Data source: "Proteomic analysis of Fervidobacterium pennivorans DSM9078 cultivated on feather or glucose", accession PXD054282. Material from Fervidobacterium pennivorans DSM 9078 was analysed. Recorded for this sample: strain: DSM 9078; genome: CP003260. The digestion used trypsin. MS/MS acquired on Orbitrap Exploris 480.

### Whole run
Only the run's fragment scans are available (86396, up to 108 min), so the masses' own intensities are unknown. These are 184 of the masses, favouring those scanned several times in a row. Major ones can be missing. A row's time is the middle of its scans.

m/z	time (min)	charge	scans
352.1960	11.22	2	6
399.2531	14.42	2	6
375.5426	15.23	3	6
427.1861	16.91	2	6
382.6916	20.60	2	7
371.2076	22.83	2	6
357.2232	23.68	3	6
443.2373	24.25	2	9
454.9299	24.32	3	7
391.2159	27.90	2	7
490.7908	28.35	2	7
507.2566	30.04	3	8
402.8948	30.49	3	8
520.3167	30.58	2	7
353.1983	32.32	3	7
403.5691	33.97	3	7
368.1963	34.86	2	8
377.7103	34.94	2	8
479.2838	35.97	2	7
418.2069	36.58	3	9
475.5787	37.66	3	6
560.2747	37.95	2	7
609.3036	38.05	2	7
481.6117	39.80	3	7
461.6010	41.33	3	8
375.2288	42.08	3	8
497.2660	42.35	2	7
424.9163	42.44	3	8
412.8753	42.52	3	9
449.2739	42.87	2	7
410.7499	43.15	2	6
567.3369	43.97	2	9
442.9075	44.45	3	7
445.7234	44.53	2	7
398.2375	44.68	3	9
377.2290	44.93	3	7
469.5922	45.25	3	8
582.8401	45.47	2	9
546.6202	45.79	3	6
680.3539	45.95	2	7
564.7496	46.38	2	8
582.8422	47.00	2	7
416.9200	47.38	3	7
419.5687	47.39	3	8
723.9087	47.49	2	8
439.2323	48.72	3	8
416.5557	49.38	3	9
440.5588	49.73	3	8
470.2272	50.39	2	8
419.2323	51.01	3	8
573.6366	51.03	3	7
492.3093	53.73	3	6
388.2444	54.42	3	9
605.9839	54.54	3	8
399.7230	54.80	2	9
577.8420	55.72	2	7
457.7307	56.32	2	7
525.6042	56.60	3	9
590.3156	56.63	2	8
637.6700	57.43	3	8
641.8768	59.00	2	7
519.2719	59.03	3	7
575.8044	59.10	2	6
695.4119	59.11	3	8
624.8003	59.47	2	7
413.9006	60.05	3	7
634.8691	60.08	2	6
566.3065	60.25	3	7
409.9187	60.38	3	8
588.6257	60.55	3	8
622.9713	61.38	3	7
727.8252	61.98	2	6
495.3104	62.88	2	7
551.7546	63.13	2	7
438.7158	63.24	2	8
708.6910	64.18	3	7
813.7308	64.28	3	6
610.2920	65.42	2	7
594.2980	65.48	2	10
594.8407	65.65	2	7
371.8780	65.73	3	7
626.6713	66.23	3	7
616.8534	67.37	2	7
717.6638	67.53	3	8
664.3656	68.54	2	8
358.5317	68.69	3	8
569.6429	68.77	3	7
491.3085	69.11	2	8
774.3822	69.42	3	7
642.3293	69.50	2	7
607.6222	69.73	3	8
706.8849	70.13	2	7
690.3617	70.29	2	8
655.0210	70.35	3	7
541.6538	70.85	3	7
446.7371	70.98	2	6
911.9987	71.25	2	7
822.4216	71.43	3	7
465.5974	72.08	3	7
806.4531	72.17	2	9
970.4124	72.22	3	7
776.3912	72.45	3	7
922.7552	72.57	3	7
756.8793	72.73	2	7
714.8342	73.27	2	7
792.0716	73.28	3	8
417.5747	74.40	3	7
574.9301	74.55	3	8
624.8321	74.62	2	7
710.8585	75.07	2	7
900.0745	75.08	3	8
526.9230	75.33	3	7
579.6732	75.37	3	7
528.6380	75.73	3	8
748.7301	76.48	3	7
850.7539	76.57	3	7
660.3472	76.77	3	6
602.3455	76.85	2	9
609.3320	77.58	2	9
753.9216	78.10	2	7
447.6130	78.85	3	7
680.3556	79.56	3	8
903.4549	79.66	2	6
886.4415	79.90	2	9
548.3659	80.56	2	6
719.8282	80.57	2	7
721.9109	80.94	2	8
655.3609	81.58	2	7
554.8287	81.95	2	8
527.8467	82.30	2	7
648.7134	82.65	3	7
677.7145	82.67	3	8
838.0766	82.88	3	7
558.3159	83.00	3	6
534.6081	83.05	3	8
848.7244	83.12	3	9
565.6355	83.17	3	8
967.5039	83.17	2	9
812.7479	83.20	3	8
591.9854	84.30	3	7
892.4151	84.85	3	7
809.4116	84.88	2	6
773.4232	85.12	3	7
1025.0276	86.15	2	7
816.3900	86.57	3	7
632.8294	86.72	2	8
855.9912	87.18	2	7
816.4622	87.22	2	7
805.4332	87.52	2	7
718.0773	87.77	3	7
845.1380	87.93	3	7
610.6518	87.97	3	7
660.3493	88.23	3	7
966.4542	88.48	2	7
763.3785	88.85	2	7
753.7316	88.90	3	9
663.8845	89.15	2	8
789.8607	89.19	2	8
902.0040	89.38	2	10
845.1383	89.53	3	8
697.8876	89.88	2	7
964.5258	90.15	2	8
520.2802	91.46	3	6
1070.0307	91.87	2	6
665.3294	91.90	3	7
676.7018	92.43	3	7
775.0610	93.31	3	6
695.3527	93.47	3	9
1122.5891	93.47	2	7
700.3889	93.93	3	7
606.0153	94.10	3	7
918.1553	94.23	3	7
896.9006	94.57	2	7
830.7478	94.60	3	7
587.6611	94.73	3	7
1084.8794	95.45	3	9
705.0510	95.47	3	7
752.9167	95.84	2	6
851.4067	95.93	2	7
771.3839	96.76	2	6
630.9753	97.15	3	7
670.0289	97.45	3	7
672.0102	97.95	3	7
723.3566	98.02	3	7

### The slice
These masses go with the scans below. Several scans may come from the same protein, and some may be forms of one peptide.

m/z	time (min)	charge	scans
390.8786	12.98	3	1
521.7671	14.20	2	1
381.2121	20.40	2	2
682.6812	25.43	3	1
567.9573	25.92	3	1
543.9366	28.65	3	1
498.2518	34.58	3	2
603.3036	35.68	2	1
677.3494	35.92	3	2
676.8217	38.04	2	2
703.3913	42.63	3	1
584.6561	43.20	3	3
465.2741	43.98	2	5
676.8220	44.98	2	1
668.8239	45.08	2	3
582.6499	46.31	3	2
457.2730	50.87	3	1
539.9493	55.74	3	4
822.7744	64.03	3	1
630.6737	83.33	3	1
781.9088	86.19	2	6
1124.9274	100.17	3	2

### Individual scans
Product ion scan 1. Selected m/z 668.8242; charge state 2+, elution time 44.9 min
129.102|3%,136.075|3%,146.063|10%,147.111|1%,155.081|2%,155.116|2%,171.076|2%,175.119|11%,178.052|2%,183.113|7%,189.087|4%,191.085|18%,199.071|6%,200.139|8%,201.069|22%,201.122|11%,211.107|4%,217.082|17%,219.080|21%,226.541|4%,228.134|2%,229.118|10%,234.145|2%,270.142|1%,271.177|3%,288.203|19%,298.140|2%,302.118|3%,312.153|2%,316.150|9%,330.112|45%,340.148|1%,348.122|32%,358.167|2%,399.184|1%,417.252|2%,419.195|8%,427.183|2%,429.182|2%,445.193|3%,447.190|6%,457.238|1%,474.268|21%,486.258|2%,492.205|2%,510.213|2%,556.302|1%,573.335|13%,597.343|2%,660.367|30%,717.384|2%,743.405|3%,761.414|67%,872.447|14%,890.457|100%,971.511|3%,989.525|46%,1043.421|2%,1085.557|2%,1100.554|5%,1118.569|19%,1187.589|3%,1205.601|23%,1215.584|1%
Peptide matches:
1. MSEVETSVGEIR, 0.99
From: Methyl-accepting chemotaxis protein (Ferpe_0367, H9UAG4)
Fragment matches: 171.076 (TS-H2O internal), 175.119 (y1), 189.087 (TS internal), 191.085 (a2), 199.071 (SE-H2O internal), 201.069 (b2-H2O), 201.122 (EV-CO internal), 211.107 (EV-H2O internal), 217.082 (SE internal), 219.080 (b2), 229.118 (EV internal), 271.177 (y2-NH3), 288.203 (y2), 298.140 (SEV-H2O internal), 316.150 (SEV internal), 330.112 (b3-H2O), 348.122 (b3), 419.195 (a4), 429.182 (b4-H2O), 445.193 (SEVE internal), 447.190 (b4), 457.238 (y4-NH3), 474.268 (y4), 486.258 (y9-H2O++), 573.335 (y5), 660.367 (y6), 743.405 (y7-H2O), 761.414 (y7), 872.447 (y8-H2O), 890.457 (y8), 971.511 (y9-H2O), 989.525 (y9), 1100.554 (y10-H2O), 1118.569 (y10), 1187.589 (y11-H2O), 1205.601 (y11)

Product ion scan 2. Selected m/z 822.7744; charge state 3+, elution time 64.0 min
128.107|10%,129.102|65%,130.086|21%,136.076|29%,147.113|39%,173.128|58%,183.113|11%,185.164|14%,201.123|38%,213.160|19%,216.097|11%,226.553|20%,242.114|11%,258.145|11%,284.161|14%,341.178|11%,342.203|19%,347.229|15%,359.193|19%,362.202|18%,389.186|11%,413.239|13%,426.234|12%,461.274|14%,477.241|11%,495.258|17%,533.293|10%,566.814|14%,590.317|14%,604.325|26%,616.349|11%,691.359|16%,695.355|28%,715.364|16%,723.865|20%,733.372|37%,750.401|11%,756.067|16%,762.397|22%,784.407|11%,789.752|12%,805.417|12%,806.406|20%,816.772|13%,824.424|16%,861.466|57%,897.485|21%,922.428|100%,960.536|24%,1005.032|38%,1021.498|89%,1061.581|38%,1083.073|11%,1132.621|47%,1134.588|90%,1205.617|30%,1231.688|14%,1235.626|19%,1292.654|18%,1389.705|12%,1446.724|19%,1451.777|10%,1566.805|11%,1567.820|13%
Peptide matches:
1. VTTGVSQKVDGYVATVKEAGESLK, 0.99
From: Methyl-accepting chemotaxis protein (Ferpe_0367, H9UAG4)
Fragment matches: 129.102 (y1-H2O), 130.086 (y1-NH3), 136.076 (Y immonium), 147.113 (y1), 173.128 (a2), 183.113 (b2-H2O), 201.123 (b2), 216.097 (SQ internal), 258.145 (y5-H2O++), 284.161 (b3-H2O), 341.178 (b4-H2O), 347.229 (y3), 359.193 (b4), 533.293 (y5), 566.814 (y11++), 604.325 (y6), 616.349 (y12++), 715.364 (y7-H2O), 733.372 (y7), 756.067 (y22+++), 789.752 (y23+++), 816.772 (precursor-H2O+++), 861.466 (y8), 897.485 (y17++), 960.536 (y9), 1005.032 (y19++), 1061.581 (y10), 1083.073 (y21++), 1132.621 (y11), 1231.688 (y12), 1235.626 (b12), 1451.777 (y14), 1566.805 (y15), 1567.820 (y15 isotope)

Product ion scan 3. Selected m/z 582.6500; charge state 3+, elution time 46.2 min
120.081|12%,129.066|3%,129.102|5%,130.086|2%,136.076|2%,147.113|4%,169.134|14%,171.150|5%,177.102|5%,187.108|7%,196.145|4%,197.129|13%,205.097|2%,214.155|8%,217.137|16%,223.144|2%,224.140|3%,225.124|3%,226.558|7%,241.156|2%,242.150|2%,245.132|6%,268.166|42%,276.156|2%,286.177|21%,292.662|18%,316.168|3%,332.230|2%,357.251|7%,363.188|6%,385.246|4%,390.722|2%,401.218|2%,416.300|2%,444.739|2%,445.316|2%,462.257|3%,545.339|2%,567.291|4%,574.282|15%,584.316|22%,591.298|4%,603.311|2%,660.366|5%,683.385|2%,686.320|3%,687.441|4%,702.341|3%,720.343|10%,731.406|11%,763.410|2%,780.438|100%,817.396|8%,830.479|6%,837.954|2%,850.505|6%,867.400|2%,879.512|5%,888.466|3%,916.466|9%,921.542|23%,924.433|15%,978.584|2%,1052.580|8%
Peptide matches:
1. AGEAGRGFAVVADEIRK, 0.90
From: Methyl-accepting chemotaxis protein (Ferpe_0367, H9UAG4)
Fragment matches: 120.081 (F immonium), 129.066 (b2), 129.102 (y1-H2O), 130.086 (y1-NH3), 147.113 (y1), 416.300 (y3), 545.339 (y4), 660.366 (y5), 731.406 (y6), 817.396 (b9), 830.479 (y7), 837.954 (y16++), 888.466 (a10), 916.466 (b10)
Probable co-eluting peptide: VSVVPVPPTNR (2+, m/z 582.84): 187.108 (b2), 286.177 (b3), 385.246 (b4), 584.316 (y5), 683.385 (y6), 780.438 (y7), 879.512 (y8)

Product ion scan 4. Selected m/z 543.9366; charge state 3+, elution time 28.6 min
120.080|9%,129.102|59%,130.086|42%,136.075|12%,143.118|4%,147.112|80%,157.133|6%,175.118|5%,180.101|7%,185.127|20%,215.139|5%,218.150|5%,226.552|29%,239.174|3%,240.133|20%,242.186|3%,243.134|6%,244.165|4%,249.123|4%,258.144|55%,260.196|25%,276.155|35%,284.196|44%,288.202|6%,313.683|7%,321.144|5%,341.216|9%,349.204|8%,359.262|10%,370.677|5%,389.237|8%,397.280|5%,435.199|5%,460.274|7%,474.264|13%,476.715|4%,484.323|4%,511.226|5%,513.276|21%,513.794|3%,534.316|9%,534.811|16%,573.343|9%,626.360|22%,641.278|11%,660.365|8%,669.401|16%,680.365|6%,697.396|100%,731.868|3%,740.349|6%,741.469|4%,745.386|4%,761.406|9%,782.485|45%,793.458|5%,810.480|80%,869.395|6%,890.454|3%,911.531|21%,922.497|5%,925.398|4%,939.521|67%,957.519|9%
Relative to scan 1, this peptide measures about 293.15 Da heavier. Shared peaks include that scan's y1, y2, y4, y6, y7 and y8. Shifted by that mass: that scan's b3 to 641.278 (b5 here), b4 to 740.349 (b6 here).
Peptide matches:
1. HRMSEVETSVGEIR, 0.85
From: Methyl-accepting chemotaxis protein (Ferpe_0367, H9UAG4)
Fragment matches: 175.118 (y1), 276.155 (b2-H2O), 288.202 (y2), 321.144 (b5++), 370.677 (b6++), 435.199 (b7++), 474.264 (y4), 476.715 (b8-H2O++), 641.278 (b5), 660.365 (y6), 740.349 (b6), 761.406 (y7), 869.395 (b7), 890.454 (y8)

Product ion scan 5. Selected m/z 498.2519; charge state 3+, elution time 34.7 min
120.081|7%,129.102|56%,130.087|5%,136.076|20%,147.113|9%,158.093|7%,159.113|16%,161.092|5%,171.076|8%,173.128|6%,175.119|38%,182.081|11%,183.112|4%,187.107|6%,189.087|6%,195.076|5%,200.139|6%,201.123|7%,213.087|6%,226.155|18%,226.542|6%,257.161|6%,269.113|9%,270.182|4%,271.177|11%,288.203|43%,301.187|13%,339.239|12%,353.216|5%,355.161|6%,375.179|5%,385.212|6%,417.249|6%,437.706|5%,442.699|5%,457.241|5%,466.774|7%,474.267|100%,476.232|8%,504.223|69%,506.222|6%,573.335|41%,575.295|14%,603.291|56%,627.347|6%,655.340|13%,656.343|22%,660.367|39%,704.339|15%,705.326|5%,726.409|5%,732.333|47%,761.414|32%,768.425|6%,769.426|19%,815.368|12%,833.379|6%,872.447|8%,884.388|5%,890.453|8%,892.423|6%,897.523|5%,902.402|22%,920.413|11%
Compared with scan 4, the neutral mass is about 137.05 Da lighter. The peaks in common include scan 4's y1, y2, y4, y6, y7 and y8. Moved by the same mass: scan 4's b5 to 504.223 (b4 here), b6 to 603.291 (b5 here), b7 to 732.333 (b6 here).
Peptide matches:
1. RMSEVETSVGEIR, 0.99
From: Methyl-accepting chemotaxis protein (Ferpe_0367, H9UAG4)
Fragment matches: 158.093 (y1-NH3), 159.113 (SV-CO internal), 161.092 (TS-CO internal), 171.076 (TS-H2O internal), 175.119 (y1), 187.107 (SV internal), 189.087 (TS internal), 271.177 (y2-NH3), 288.203 (y2), 375.179 (b3), 417.249 (y3), 457.241 (y4-NH3), 474.267 (y4), 504.223 (b4), 573.335 (y5), 575.295 (a5), 603.291 (b5), 660.367 (y6), 704.339 (a6), 732.333 (b6), 761.414 (y7), 815.368 (b7-H2O), 833.379 (b7), 872.447 (y8-H2O), 890.453 (y8), 892.423 (a8), 902.402 (b8-H2O), 920.413 (b8)

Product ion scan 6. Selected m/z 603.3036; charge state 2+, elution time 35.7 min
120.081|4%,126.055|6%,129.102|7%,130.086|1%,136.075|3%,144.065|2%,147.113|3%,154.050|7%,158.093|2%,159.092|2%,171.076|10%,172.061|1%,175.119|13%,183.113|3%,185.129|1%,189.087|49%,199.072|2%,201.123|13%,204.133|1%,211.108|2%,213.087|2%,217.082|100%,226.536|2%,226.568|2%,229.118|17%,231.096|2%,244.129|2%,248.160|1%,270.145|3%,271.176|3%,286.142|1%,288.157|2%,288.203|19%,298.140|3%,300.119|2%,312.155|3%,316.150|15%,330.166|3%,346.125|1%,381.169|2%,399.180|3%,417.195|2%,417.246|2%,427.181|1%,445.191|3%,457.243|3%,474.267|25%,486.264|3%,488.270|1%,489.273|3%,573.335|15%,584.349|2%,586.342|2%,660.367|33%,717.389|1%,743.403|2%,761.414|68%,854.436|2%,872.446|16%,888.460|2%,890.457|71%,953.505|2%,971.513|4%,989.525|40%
Against scan 1, the neutral mass is about 131.04 Da lighter. Shared peaks include scan 1's y1, y2, y4, y5, y6, y7, y8 and y9. Moved by the same mass: that scan's b3 to 217.082 (b2 here), b4 to 316.150 (b3 here).
Peptide matches:
1. SEVETSVGEIR, 0.99
From: Methyl-accepting chemotaxis protein (Ferpe_0367, H9UAG4)
Fragment matches: 158.093 (y1-NH3), 175.119 (y1), 189.087 (a2), 199.072 (b2-H2O), 201.123 (EV-CO internal), 211.108 (EV-H2O internal), 213.087 (ET-H2O internal), 217.082 (b2), 229.118 (EV internal), 231.096 (ET internal), 244.129 (SVG internal), 271.176 (y2-NH3), 286.142 (VGE internal), 288.157 (a3), 288.203 (y2), 298.140 (b3-H2O), 312.155 (VET-H2O internal), 316.150 (b3), 330.166 (VET internal), 417.195 (a4), 417.246 (y3), 427.181 (b4-H2O), 445.191 (b4), 457.243 (y4-NH3), 474.267 (y4), 486.264 (y9-H2O++), 573.335 (y5), 660.367 (y6), 743.403 (y7-H2O), 761.414 (y7), 872.446 (y8-H2O), 890.457 (y8), 971.513 (y9-H2O), 989.525 (y9)

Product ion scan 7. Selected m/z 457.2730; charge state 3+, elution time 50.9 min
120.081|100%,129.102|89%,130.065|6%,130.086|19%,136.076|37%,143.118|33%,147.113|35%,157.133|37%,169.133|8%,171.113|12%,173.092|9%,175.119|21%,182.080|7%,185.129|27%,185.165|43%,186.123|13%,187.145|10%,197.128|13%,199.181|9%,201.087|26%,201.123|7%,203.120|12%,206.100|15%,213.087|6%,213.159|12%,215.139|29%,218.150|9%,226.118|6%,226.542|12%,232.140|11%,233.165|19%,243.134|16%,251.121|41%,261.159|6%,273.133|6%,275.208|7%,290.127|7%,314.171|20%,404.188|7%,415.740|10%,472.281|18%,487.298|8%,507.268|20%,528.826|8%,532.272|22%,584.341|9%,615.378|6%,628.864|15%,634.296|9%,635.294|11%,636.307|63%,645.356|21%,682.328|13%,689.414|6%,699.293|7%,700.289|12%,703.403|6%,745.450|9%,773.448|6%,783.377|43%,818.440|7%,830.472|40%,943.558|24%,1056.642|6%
Peptide matches:
1. IAEILGKIGEQAK, 0.99
From: Methyl-accepting chemotaxis protein (Ferpe_0367, H9UAG4)
Fragment matches: 129.102 (y1-H2O), 130.086 (y1-NH3), 147.113 (y1), 157.133 (a2), 185.129 (b2), 201.123 (y2-NH3), 218.150 (y2), 314.171 (b3), 415.740 (y8++), 472.281 (y9++), 528.826 (y10++), 532.272 (y5), 584.341 (y11-H2O++), 628.864 (y12++), 645.356 (y6), 773.448 (y7), 830.472 (y8), 943.558 (y9), 1056.642 (y10)

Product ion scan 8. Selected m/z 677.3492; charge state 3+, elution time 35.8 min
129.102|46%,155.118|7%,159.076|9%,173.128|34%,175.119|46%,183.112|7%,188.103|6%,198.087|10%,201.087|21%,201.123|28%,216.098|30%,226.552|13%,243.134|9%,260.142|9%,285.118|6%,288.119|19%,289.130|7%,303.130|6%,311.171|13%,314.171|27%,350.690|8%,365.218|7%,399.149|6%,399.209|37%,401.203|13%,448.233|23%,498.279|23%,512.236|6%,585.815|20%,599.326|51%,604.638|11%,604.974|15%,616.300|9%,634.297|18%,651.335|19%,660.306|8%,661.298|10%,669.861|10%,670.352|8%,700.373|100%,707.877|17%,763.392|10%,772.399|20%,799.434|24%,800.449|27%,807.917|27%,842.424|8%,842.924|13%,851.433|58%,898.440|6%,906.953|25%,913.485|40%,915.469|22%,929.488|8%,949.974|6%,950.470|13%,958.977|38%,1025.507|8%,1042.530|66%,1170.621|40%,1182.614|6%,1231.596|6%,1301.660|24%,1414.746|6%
Peptide matches:
1. LSQSAELMKENVTTVSHR, 0.99
From: Methyl-accepting chemotaxis protein (Ferpe_0367, H9UAG4)
Fragment matches: 159.076 (SA internal), 173.128 (a2), 175.119 (y1), 183.112 (b2-H2O), 188.103 (SQ-CO internal), 198.087 (SQ-H2O internal), 201.087 (AE internal), 201.123 (b2), 216.098 (SQ internal), 243.134 (EL internal), 260.142 (MK internal), 285.118 (SQS-H2O internal), 288.119 (SAE internal), 303.130 (SQS internal), 311.171 (b3-H2O), 314.171 (AEL internal), 350.690 (y6++), 399.209 (y3), 401.203 (SAEL internal), 498.279 (y4), 585.815 (y10++), 599.326 (y5), 651.335 (y11++), 700.373 (y6), 707.877 (y12++), 763.392 (y13-H2O++), 772.399 (y13++), 799.434 (y7), 807.917 (y14++), 842.924 (y15-NH3++), 851.433 (y15++), 906.953 (y16-NH3++), 913.485 (y8), 915.469 (y16++), 949.974 (y17-H2O++), 950.470 (y17-NH3++), 958.977 (y17++), 1025.507 (y9-NH3), 1042.530 (y9), 1170.621 (y10), 1231.596 (b11), 1301.660 (y11), 1414.746 (y12)

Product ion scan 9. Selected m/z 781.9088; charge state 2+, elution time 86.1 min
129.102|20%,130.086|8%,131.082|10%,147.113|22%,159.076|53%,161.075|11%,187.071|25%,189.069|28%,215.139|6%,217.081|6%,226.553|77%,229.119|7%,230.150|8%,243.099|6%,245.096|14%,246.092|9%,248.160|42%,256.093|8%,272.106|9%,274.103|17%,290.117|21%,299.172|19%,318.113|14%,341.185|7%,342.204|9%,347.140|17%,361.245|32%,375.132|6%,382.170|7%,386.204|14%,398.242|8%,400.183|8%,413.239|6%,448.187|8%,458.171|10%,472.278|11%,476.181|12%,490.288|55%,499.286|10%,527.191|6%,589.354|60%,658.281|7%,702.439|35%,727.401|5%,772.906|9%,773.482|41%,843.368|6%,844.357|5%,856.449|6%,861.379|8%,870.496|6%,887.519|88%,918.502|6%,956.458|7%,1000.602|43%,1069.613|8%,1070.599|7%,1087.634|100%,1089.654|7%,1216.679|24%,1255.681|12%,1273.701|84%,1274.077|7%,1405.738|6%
Peptide matches:
1. TGMGESLNAIVELTK, 0.99
From: Methyl-accepting chemotaxis protein (Ferpe_0367, H9UAG4)
Fragment matches: 129.102 (y1-H2O), 130.086 (y1-NH3), 131.082 (a2), 147.113 (y1), 159.076 (b2), 161.075 (GM-CO internal), 187.071 (GE internal), 189.069 (GM internal), 215.139 (LT internal), 217.081 (ES internal), 229.119 (VE internal), 230.150 (y2-H2O), 246.092 (GMG internal), 248.160 (y2), 256.093 (GES-H2O internal), 272.106 (b3-H2O), 274.103 (GES internal), 290.117 (b3), 299.172 (LNA internal), 318.113 (MGE internal), 342.204 (IVE internal), 347.140 (b4), 361.245 (y3), 375.132 (GMGE internal), 386.204 (SLNA internal), 398.242 (NAIV internal), 413.239 (AIVE internal), 448.187 (a5), 458.171 (b5-H2O), 472.278 (y4-H2O), 476.181 (b5), 490.288 (y4), 589.354 (y5), 658.281 (b7-H2O), 702.439 (y6), 772.906 (precursor-H2O++), 773.482 (y7), 843.368 (b9-H2O), 844.357 (b9-NH3), 861.379 (b9), 870.496 (y8-NH3), 887.519 (y8), 956.458 (b10-H2O), 1000.602 (y9), 1070.599 (y10-NH3), 1087.634 (y10), 1216.679 (y11), 1255.681 (y12-H2O), 1273.701 (y12)

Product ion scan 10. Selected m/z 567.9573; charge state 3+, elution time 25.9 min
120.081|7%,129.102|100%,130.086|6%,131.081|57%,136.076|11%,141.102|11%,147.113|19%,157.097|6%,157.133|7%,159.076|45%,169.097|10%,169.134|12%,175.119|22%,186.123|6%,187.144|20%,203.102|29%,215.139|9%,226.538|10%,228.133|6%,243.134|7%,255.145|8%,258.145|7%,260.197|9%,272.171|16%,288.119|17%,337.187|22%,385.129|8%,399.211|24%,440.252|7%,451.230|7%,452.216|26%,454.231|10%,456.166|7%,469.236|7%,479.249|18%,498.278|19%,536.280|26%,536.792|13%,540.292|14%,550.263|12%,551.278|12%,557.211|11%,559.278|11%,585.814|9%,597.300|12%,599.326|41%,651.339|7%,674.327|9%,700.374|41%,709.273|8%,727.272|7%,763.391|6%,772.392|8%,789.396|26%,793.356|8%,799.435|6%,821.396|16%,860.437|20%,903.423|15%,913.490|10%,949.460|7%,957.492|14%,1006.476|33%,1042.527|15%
Compared with scan 8, this peptide measures about 328.18 Da lighter. The peaks in common include that scan's y5, y6, y7, y8, y9, y10++, y11++ and y13++. Shifted by that mass: that scan's b11 to 903.423 (b8 here).
Peptide matches:
1. SAELMKENVTTVSHR, 0.99
From: Methyl-accepting chemotaxis protein (Ferpe_0367, H9UAG4)
Fragment matches: 131.081 (a2), 159.076 (b2), 175.119 (y1), 288.119 (b3), 399.211 (y3), 452.216 (b8++), 498.278 (y4), 585.814 (y10++), 599.326 (y5), 651.339 (y11++), 700.374 (y6), 763.391 (y13-H2O++), 772.392 (y13++), 799.435 (y7), 903.423 (b8), 913.490 (y8), 1042.527 (y9)

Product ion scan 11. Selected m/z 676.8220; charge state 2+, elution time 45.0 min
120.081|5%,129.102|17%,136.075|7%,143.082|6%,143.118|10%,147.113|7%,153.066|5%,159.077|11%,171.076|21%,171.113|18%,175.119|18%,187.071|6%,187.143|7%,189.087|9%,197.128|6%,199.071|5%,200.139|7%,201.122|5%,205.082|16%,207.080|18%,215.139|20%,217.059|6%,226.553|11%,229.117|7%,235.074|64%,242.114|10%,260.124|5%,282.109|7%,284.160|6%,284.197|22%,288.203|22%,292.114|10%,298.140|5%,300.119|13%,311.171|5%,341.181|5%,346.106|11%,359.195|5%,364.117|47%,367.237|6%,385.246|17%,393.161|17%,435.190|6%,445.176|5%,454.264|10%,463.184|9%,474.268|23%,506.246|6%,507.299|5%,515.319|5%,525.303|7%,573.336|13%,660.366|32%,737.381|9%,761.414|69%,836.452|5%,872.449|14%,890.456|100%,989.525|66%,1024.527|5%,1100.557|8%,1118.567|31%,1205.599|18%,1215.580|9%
Compared with scan 1, the neutral mass is about 16.00 Da heavier. Shared peaks include scan 1's y4, y5, y6, y7, y8, y9, y10 and y11. Shifted by that mass: scan 1's b2 to 235.074, b3 to 364.117, b4 to 463.184.
Peptide matches:
1. M(ox)SEVETSVGEIR, 0.99
From: Methyl-accepting chemotaxis protein (Ferpe_0367, H9UAG4)
Fragment matches: 159.077 (GE-CO internal), 171.076 (b2-CH4SO), 175.119 (y1), 187.071 (GE internal), 189.087 (TS internal), 201.122 (EV-CO internal), 207.080 (a2), 229.117 (EV internal), 235.074 (b2), 288.203 (y2), 300.119 (b3-CH4SO), 346.106 (b3-H2O), 364.117 (b3), 435.190 (a4), 445.176 (b4-H2O), 463.184 (b4), 474.268 (y4), 573.336 (y5), 660.366 (y6), 761.414 (y7), 872.449 (y8-H2O), 890.456 (y8), 989.525 (y9), 1100.557 (y10-H2O), 1118.567 (y10), 1205.599 (y11)

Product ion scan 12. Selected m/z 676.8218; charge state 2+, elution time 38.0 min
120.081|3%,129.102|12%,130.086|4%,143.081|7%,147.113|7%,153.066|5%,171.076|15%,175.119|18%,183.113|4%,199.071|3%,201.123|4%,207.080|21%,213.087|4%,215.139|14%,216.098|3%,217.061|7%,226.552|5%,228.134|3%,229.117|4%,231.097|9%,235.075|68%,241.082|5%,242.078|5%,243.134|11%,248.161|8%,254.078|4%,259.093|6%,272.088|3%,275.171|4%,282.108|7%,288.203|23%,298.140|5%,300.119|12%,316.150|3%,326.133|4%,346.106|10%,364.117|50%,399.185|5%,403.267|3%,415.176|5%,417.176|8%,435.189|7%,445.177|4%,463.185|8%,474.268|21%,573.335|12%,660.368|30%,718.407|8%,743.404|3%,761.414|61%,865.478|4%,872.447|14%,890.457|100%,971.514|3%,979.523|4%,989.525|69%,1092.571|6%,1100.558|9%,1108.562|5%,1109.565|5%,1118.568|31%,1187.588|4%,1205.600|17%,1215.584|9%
Same precursor as scan 11, but 7 min earlier. The peaks in common include scan 11's y4, y5, y6, y7, y8, y9, y10 and y11.
Peptide matches:
1. M(ox)SEVETSVGEIR, 0.99
From: Methyl-accepting chemotaxis protein (Ferpe_0367, H9UAG4)
Fragment matches: 171.076 (b2-CH4SO), 175.119 (y1), 201.123 (EV-CO internal), 207.080 (a2), 213.087 (ET-H2O internal), 215.139 (EI-CO internal), 217.061 (b2-H2O), 229.117 (EV internal), 231.097 (ET internal), 235.075 (b2), 243.134 (EI internal), 288.203 (y2), 298.140 (SEV-H2O internal), 300.119 (b3-CH4SO), 316.150 (SEV internal), 346.106 (b3-H2O), 364.117 (b3), 399.185 (b4-CH4SO), 435.189 (a4), 445.177 (b4-H2O), 463.185 (b4), 474.268 (y4), 573.335 (y5), 660.368 (y6), 743.404 (y7-H2O), 761.414 (y7), 872.447 (y8-H2O), 890.457 (y8), 971.514 (y9-H2O), 989.525 (y9), 1100.558 (y10-H2O), 1118.568 (y10), 1187.588 (y11-H2O), 1205.600 (y11)

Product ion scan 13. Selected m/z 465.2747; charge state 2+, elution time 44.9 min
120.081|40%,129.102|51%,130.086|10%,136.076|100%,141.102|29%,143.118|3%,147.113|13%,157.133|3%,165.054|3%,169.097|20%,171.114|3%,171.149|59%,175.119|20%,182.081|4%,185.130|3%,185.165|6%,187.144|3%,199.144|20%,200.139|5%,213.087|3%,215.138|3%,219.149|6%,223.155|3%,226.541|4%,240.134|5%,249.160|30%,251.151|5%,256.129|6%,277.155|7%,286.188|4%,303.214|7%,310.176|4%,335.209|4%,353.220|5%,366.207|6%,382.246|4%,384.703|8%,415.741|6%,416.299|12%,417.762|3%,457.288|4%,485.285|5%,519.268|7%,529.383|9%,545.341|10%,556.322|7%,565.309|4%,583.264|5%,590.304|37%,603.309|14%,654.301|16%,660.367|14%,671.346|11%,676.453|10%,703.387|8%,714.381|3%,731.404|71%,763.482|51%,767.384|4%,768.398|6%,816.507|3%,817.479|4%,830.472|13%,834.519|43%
Against scan 3, the neutral mass is about 816.39 Da lighter. The peaks in common include scan 3's y1, y3, y4, y5, y6 and y7.
Peptide matches:
1. VVADEIRK, 0.99
From: Methyl-accepting chemotaxis protein (Ferpe_0367, H9UAG4)
Fragment matches: 129.102 (y1-H2O), 130.086 (y1-NH3), 147.113 (y1), 171.149 (a2), 199.144 (b2), 286.188 (y2-NH3), 303.214 (y2), 366.207 (y6++), 415.741 (y7++), 416.299 (y3), 545.341 (y4), 660.367 (y5), 714.381 (y6-NH3), 731.404 (y6), 830.472 (y7)

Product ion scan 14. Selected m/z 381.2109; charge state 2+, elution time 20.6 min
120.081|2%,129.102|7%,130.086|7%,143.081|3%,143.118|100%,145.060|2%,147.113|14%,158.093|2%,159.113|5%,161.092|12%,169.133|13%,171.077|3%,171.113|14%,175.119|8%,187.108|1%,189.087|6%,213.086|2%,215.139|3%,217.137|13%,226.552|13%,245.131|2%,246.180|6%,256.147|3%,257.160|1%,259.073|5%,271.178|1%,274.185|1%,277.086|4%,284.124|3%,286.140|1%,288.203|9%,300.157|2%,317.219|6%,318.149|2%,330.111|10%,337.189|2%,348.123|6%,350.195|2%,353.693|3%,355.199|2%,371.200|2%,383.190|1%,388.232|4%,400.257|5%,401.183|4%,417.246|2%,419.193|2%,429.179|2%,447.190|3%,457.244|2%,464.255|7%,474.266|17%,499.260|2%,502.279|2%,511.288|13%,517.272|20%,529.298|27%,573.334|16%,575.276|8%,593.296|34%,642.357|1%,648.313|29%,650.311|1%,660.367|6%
Compared with scan 6, the neutral mass is about 444.19 Da lighter. The peaks in common include that scan's y1, y2, y3, y4, y5 and y6.
Peptide matches:
1. TSVGEIR, 0.99
From: Methyl-accepting chemotaxis protein (Ferpe_0367, H9UAG4)
Fragment matches: 158.093 (y1-NH3), 161.092 (a2), 171.077 (b2-H2O), 175.119 (y1), 189.087 (b2), 271.178 (y2-NH3), 288.203 (y2), 417.246 (y3), 457.244 (y4-NH3), 474.266 (y4), 573.334 (y5), 642.357 (y6-H2O), 660.367 (y6)

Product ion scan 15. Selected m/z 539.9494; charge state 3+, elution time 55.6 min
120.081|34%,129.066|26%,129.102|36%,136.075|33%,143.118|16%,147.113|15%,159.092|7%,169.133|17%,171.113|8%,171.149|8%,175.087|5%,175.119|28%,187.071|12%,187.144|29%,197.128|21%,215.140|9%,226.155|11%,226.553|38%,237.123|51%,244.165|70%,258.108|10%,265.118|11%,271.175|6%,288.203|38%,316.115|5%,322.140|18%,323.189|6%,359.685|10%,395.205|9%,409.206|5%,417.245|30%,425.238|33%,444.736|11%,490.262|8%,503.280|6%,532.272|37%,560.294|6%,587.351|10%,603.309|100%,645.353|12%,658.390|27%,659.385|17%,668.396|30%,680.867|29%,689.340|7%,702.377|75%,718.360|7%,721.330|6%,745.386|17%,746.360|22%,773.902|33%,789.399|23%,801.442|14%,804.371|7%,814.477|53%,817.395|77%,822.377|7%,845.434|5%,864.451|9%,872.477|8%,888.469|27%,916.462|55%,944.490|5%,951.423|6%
Against scan 3, this peptide measures about 128.10 Da lighter. The peaks in common include scan 3's b2, b9 and b10. Shifted by that mass: that scan's y3 to 288.203 (y2 here), y4 to 417.245 (y3 here), y5 to 532.272 (y4 here), y6 to 603.309 (y5 here), y7 to 702.377 (y6 here).
Peptide matches:
1. AGEAGRGFAVVADEIR, 0.99
From: Methyl-accepting chemotaxis protein (Ferpe_0367, H9UAG4)
Fragment matches: 120.081 (F immonium), 129.066 (b2), 143.118 (AV-CO internal), 171.113 (AV internal), 175.119 (y1), 187.071 (GE internal), 258.108 (b3), 271.175 (y2-NH3), 288.203 (y2), 316.115 (ADE internal), 417.245 (y3), 532.272 (y4), 603.309 (y5), 645.353 (y12++), 680.867 (y13++), 702.377 (y6), 718.360 (a8), 745.386 (y14++), 746.360 (b8), 773.902 (y15++), 789.399 (a9), 801.442 (y7), 817.395 (b9), 872.477 (y8), 888.469 (a10), 916.462 (b10)
Probable co-eluting peptide: TYGVAGIIER (2+, m/z 539.80): 265.118 (b2), 322.140 (b3), 587.351 (y5), 658.390 (y6), 814.477 (y8)

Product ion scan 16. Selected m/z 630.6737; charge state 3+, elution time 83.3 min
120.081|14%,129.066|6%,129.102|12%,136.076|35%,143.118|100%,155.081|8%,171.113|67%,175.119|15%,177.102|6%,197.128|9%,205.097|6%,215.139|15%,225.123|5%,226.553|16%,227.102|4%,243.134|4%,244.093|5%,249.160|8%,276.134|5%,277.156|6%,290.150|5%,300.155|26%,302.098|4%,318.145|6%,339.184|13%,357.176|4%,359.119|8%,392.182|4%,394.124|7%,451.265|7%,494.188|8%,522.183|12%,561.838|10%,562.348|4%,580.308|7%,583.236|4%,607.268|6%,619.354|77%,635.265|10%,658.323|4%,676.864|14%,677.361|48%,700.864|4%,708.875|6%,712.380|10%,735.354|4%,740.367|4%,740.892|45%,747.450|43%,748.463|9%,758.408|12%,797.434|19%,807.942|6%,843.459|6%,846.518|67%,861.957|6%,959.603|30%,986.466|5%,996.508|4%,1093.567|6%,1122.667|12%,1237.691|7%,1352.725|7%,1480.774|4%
Peptide matches:
1. GFAVVADEIRKLAEESR, 0.90
From: Methyl-accepting chemotaxis protein (Ferpe_0367, H9UAG4)
Fragment matches: 120.081 (F immonium), 175.119 (y1), 177.102 (a2), 205.097 (b2), 276.134 (b3), 708.875 (y12++), 758.408 (y13++), 807.942 (y14++), 843.459 (y15++)

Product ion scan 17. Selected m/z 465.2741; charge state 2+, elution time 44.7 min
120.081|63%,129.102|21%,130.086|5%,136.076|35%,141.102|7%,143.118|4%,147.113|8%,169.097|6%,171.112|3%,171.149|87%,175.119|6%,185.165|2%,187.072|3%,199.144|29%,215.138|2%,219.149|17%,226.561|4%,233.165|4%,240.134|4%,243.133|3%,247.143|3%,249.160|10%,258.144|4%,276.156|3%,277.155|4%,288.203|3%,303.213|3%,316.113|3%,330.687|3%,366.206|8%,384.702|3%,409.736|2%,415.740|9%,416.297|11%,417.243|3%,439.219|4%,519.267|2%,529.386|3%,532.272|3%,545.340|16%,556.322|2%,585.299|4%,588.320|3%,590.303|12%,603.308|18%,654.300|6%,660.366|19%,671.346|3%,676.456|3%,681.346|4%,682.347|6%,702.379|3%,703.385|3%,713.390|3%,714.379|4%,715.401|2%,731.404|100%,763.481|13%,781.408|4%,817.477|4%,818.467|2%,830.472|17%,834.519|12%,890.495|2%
Same precursor as scan 13 and at about the same time. The peaks in common include scan 13's y2, y3, y4, y5, y6, y6++, y7 and y7++.
Peptide matches:
1. VVADEIRK, 0.99
From: Methyl-accepting chemotaxis protein (Ferpe_0367, H9UAG4)
Fragment matches: 129.102 (y1-H2O), 130.086 (y1-NH3), 143.118 (VA-CO internal), 147.113 (y1), 171.112 (VA internal), 171.149 (a2), 187.072 (AD internal), 199.144 (b2), 215.138 (EI-CO internal), 243.133 (EI internal), 303.213 (y2), 316.113 (ADE internal), 330.687 (y5++), 366.206 (y6++), 415.740 (y7++), 416.297 (y3), 545.340 (y4), 660.366 (y5), 713.390 (y6-H2O), 714.379 (y6-NH3), 731.404 (y6), 830.472 (y7)

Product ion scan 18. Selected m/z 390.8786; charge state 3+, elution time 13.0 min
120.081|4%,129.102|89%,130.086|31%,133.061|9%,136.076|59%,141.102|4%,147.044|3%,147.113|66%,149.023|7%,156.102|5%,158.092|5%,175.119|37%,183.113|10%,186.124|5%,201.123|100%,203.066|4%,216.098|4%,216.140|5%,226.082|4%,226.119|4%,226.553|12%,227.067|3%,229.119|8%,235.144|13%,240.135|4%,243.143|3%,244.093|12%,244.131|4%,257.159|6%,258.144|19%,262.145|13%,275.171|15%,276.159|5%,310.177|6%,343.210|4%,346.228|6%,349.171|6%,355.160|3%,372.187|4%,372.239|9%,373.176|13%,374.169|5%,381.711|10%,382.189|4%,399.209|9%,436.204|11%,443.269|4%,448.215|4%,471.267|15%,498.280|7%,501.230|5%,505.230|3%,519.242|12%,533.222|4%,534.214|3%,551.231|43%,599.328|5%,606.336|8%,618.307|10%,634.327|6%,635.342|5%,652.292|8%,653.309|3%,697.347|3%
Against scan 10, this peptide measures about 531.24 Da lighter. Recurring here: that scan's y1, y3, y4 and y5. Moved by the same mass: that scan's b8 to 372.187 (b3 here).
Peptide matches:
1. KENVTTVSHR, 0.85
From: Methyl-accepting chemotaxis protein (Ferpe_0367, H9UAG4)
Fragment matches: 158.092 (y1-NH3), 175.119 (y1), 240.135 (b2-H2O), 258.144 (b2), 355.160 (b3-NH3), 372.187 (b3), 382.189 (y3-NH3), 399.209 (y3), 498.280 (y4), 599.328 (y5)

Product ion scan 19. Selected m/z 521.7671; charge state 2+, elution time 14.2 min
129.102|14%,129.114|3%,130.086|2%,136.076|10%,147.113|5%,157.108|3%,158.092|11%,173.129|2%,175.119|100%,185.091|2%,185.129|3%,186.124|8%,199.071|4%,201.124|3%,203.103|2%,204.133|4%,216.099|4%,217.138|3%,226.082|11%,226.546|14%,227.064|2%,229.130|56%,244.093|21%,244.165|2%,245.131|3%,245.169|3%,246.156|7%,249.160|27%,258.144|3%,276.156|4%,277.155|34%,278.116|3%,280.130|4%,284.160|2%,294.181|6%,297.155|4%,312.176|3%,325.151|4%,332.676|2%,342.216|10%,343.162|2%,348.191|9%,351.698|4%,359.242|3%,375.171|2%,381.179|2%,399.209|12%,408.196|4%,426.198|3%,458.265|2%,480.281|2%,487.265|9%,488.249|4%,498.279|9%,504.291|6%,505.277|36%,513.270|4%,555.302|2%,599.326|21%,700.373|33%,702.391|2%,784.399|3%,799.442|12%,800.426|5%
Relative to scan 18, this peptide measures about 128.09 Da lighter. The peaks in common include that scan's y1, y3, y4 and y5. Shifted by that mass: scan 18's b3 to 244.093 (b2 here).
Peptide matches:
1. ENVTTVSHR, 0.99
From: Methyl-accepting chemotaxis protein (Ferpe_0367, H9UAG4)
Fragment matches: 129.114 (R immonium), 157.108 (y1-H2O), 158.092 (y1-NH3), 173.129 (VT-CO internal), 175.119 (y1), 185.091 (TT-H2O internal), 201.124 (VT internal), 203.103 (TT internal), 216.099 (a2), 226.082 (b2-H2O), 227.064 (b2-NH3), 244.093 (b2), 312.176 (y2), 325.151 (b3-H2O), 343.162 (b3), 399.209 (y3), 426.198 (b4-H2O), 498.279 (y4), 599.326 (y5), 700.373 (y6), 799.442 (y7)

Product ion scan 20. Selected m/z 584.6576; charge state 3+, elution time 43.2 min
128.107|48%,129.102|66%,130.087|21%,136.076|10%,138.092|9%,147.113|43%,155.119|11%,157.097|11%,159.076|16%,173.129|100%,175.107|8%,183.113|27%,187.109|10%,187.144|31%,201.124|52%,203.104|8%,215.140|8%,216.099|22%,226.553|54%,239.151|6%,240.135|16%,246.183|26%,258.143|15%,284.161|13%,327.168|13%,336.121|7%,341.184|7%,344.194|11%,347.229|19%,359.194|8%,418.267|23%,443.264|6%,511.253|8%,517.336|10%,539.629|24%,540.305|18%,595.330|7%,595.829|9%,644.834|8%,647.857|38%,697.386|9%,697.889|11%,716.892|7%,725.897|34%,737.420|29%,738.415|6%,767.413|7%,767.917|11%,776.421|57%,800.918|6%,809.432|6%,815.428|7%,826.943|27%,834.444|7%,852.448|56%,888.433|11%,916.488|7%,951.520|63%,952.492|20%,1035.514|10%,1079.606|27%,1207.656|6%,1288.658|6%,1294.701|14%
Compared with scan 2, the neutral mass is about 714.35 Da lighter. The peaks in common include that scan's b2, b4 and y1. Shifted by that mass: that scan's y9 to 246.183 (y2 here), y10 to 347.229 (y3 here), y11 to 418.267 (y4 here), y12 to 517.336 (y5 here), y14 to 737.420 (y7 here).
Peptide matches:
1. VTTGVSQKVDGYVATVK, 0.99
From: Methyl-accepting chemotaxis protein (Ferpe_0367, H9UAG4)
Fragment matches: 129.102 (y1-H2O), 130.087 (y1-NH3), 136.076 (Y immonium), 147.113 (y1), 157.097 (GV internal), 159.076 (TG internal), 173.129 (a2), 175.107 (TT-CO internal), 183.113 (b2-H2O), 187.109 (VS internal), 201.124 (b2), 203.104 (TT internal), 216.099 (SQ internal), 240.135 (TGV-H2O internal), 246.183 (y2), 258.143 (TGV internal), 284.161 (b3-H2O), 336.121 (DGY internal), 341.184 (b4-H2O), 344.194 (SQK internal), 347.229 (y3), 359.194 (b4), 418.267 (y4), 443.264 (VSQK internal), 517.336 (y5), 540.305 (y10++), 595.330 (y11-H2O++), 595.829 (y11-NH3++), 647.857 (y12++), 697.386 (y13++), 697.889 (y13++ isotope), 716.892 (y14-H2O++), 725.897 (y14++), 737.420 (y7), 767.413 (y15-H2O++), 767.917 (y15-NH3++), 776.421 (y15++), 826.943 (y16++), 834.444 (y8-H2O), 852.448 (y8), 951.520 (y9), 1079.606 (y10), 1207.656 (y11), 1294.701 (y12)

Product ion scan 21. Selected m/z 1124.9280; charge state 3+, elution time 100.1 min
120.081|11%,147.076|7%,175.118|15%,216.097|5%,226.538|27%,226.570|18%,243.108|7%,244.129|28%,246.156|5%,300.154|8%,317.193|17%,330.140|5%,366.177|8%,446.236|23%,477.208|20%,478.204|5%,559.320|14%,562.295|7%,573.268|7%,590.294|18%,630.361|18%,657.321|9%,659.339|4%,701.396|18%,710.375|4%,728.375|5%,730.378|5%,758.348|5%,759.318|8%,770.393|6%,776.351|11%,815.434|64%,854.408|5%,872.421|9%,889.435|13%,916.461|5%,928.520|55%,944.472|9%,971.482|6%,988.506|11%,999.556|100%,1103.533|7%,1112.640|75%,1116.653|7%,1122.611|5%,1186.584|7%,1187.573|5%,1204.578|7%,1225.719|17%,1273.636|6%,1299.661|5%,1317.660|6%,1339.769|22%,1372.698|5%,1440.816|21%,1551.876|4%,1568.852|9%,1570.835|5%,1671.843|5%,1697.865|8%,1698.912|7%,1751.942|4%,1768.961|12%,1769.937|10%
Peptide matches:
1. FSNQIGEIVDTISSIAEQTNLLALNAAIEAAR, 0.99
From: Methyl-accepting chemotaxis protein (Ferpe_0367, H9UAG4)
Fragment matches: 120.081 (F immonium), 175.118 (y1), 216.097 (TN internal), 243.108 (NQ internal), 246.156 (y2), 300.154 (IGE internal), 317.193 (y3), 330.140 (SNQ internal), 446.236 (y4), 477.208 (b4), 559.320 (y5), 562.295 (a5), 573.268 (b5-NH3), 590.294 (b5), 630.361 (y6), 701.396 (y7), 758.348 (b7-H2O), 759.318 (b7-NH3), 776.351 (b7), 815.434 (y8), 872.421 (b8-NH3), 889.435 (b8), 928.520 (y9), 971.482 (b9-NH3), 988.506 (b9), 999.556 (y10), 1103.533 (b10), 1112.640 (y11), 1186.584 (b11-H2O), 1187.573 (b11-NH3), 1204.578 (b11), 1225.719 (y12), 1299.661 (b12-H2O), 1317.660 (b12), 1339.769 (y13), 1440.816 (y14), 1568.852 (y15), 1751.942 (y17-NH3), 1768.961 (y17)

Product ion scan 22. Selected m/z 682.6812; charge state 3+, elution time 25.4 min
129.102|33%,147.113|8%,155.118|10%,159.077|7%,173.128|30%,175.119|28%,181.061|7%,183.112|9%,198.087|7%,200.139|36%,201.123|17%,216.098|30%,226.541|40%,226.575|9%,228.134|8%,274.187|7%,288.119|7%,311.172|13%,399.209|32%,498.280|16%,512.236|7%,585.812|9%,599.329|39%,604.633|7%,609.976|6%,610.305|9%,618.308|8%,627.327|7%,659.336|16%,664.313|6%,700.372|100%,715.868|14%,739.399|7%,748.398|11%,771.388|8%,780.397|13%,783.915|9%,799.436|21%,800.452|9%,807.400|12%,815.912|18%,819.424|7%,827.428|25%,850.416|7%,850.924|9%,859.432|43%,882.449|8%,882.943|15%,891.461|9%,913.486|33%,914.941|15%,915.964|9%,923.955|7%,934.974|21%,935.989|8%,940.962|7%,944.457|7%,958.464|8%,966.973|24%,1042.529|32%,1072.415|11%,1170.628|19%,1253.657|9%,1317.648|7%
Relative to scan 8, this peptide measures about 16.00 Da heavier. Shared peaks include that scan's y4, y5, y6, y7, y8, y9, y10 and y10++. Moved by the same mass, divided by the ion's charge: scan 8's y11 to 1317.648, y11++ to 659.336, y12++ to 715.868, y13++ to 780.397, y14++ to 815.912.
Peptide matches:
1. LSQSAELM(ox)KENVTTVSHR, 0.99
From: Methyl-accepting chemotaxis protein (Ferpe_0367, H9UAG4)
Fragment matches: 159.077 (SA internal), 173.128 (a2), 175.119 (y1), 183.112 (b2-H2O), 198.087 (SQ-H2O internal), 201.123 (b2), 216.098 (SQ internal), 288.119 (SAE internal), 311.172 (b3-H2O), 399.209 (y3), 498.280 (y4), 585.812 (y10++), 599.329 (y5), 659.336 (y11++), 700.372 (y6), 715.868 (y12++), 748.398 (y13-CH4SO++), 771.388 (y13-H2O++), 780.397 (y13++), 783.915 (y14-CH4SO++), 799.436 (y7), 807.400 (y14-NH3++), 815.912 (y14++), 827.428 (y15-CH4SO++), 850.416 (y15-H2O++), 850.924 (y15-NH3++), 859.432 (y15++), 913.486 (y8), 914.941 (y16-NH3++), 934.974 (y17-CH4SO++), 958.464 (y17-NH3++), 966.973 (y17++), 1042.529 (y9), 1170.628 (y10), 1253.657 (y11-CH4SO), 1317.648 (y11)

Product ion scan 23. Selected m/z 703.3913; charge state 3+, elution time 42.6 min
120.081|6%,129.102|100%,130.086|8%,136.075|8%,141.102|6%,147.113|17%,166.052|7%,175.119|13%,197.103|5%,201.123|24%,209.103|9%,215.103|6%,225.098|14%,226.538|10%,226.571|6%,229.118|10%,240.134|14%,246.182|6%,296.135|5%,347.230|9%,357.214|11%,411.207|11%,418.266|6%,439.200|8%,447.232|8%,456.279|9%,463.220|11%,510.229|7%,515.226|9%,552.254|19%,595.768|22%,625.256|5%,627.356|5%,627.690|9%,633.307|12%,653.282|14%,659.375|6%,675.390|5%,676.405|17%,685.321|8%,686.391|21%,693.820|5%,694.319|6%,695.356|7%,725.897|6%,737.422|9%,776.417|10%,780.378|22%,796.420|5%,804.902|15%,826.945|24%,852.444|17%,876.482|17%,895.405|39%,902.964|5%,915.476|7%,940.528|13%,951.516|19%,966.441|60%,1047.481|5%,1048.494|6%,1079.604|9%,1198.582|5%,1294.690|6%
Against scan 20, the neutral mass is about 356.20 Da heavier. Recurring here: scan 20's y7, y8, y9, y10, y12, y14++, y15++ and y16++.
Peptide matches:
1. VEKVTTGVSQKVDGYVATVK, 0.99
From: Methyl-accepting chemotaxis protein (Ferpe_0367, H9UAG4)
Fragment matches: 129.102 (y1-H2O), 130.086 (y1-NH3), 136.075 (Y immonium), 147.113 (y1), 201.123 (a2), 229.118 (b2), 246.182 (y2), 347.230 (y3), 357.214 (b3), 418.266 (y4), 456.279 (b4), 627.356 (y18+++), 627.690 (y18+++ isotope), 725.897 (y14++), 737.422 (y7), 776.417 (y15++), 796.420 (b15++), 826.945 (y16++), 852.444 (y8), 876.482 (y17++), 940.528 (y18++), 951.516 (y9), 1079.604 (y10), 1294.690 (y12)

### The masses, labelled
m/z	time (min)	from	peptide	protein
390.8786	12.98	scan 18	KENVTTVSHR	Methyl-accepting chemotaxis protein (H9UAG4)
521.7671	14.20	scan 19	ENVTTVSHR	Methyl-accepting chemotaxis protein (H9UAG4)
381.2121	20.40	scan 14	TSVGEIR	Methyl-accepting chemotaxis protein (H9UAG4)
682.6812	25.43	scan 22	LSQSAELM(ox)KENVTTVSHR	Methyl-accepting chemotaxis protein (H9UAG4)
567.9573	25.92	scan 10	SAELMKENVTTVSHR	Methyl-accepting chemotaxis protein (H9UAG4)
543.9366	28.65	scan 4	HRMSEVETSVGEIR	Methyl-accepting chemotaxis protein (H9UAG4)
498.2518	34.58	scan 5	RMSEVETSVGEIR	Methyl-accepting chemotaxis protein (H9UAG4)
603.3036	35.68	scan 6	SEVETSVGEIR	Methyl-accepting chemotaxis protein (H9UAG4)
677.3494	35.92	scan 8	LSQSAELMKENVTTVSHR	Methyl-accepting chemotaxis protein (H9UAG4)
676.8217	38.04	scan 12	M(ox)SEVETSVGEIR	Methyl-accepting chemotaxis protein (H9UAG4)
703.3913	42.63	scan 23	VEKVTTGVSQKVDGYVATVK	Methyl-accepting chemotaxis protein (H9UAG4)
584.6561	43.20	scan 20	VTTGVSQKVDGYVATVK	Methyl-accepting chemotaxis protein (H9UAG4)
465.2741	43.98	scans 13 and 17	VVADEIRK	Methyl-accepting chemotaxis protein (H9UAG4)
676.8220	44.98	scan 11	M(ox)SEVETSVGEIR	Methyl-accepting chemotaxis protein (H9UAG4)
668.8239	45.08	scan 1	MSEVETSVGEIR	Methyl-accepting chemotaxis protein (H9UAG4)
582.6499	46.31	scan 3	AGEAGRGFAVVADEIRK	Methyl-accepting chemotaxis protein (H9UAG4)
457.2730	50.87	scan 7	IAEILGKIGEQAK	Methyl-accepting chemotaxis protein (H9UAG4)
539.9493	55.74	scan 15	AGEAGRGFAVVADEIR	Methyl-accepting chemotaxis protein (H9UAG4)
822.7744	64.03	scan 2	VTTGVSQKVDGYVATVKEAGESLK	Methyl-accepting chemotaxis protein (H9UAG4)
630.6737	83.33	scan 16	GFAVVADEIRKLAEESR	Methyl-accepting chemotaxis protein (H9UAG4)
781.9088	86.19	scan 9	TGMGESLNAIVELTK	Methyl-accepting chemotaxis protein (H9UAG4)
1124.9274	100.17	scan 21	FSNQIGEIVDTISSIAEQTNLLALNAAIEAAR	Methyl-accepting chemotaxis protein (H9UAG4)

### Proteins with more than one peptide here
- Scans 1, 2, 3, 4, 5, 6, 7, 8, 9, 10, 11, 12, 13, 14, 15, 16, 17, 18, 19, 20, 21, 22 and 23: 19 peptides of Methyl-accepting chemotaxis protein (Ferpe_0367, H9UAG4). These scans cover residues 429-528, 534-546 and 548-574 of its 662 residues.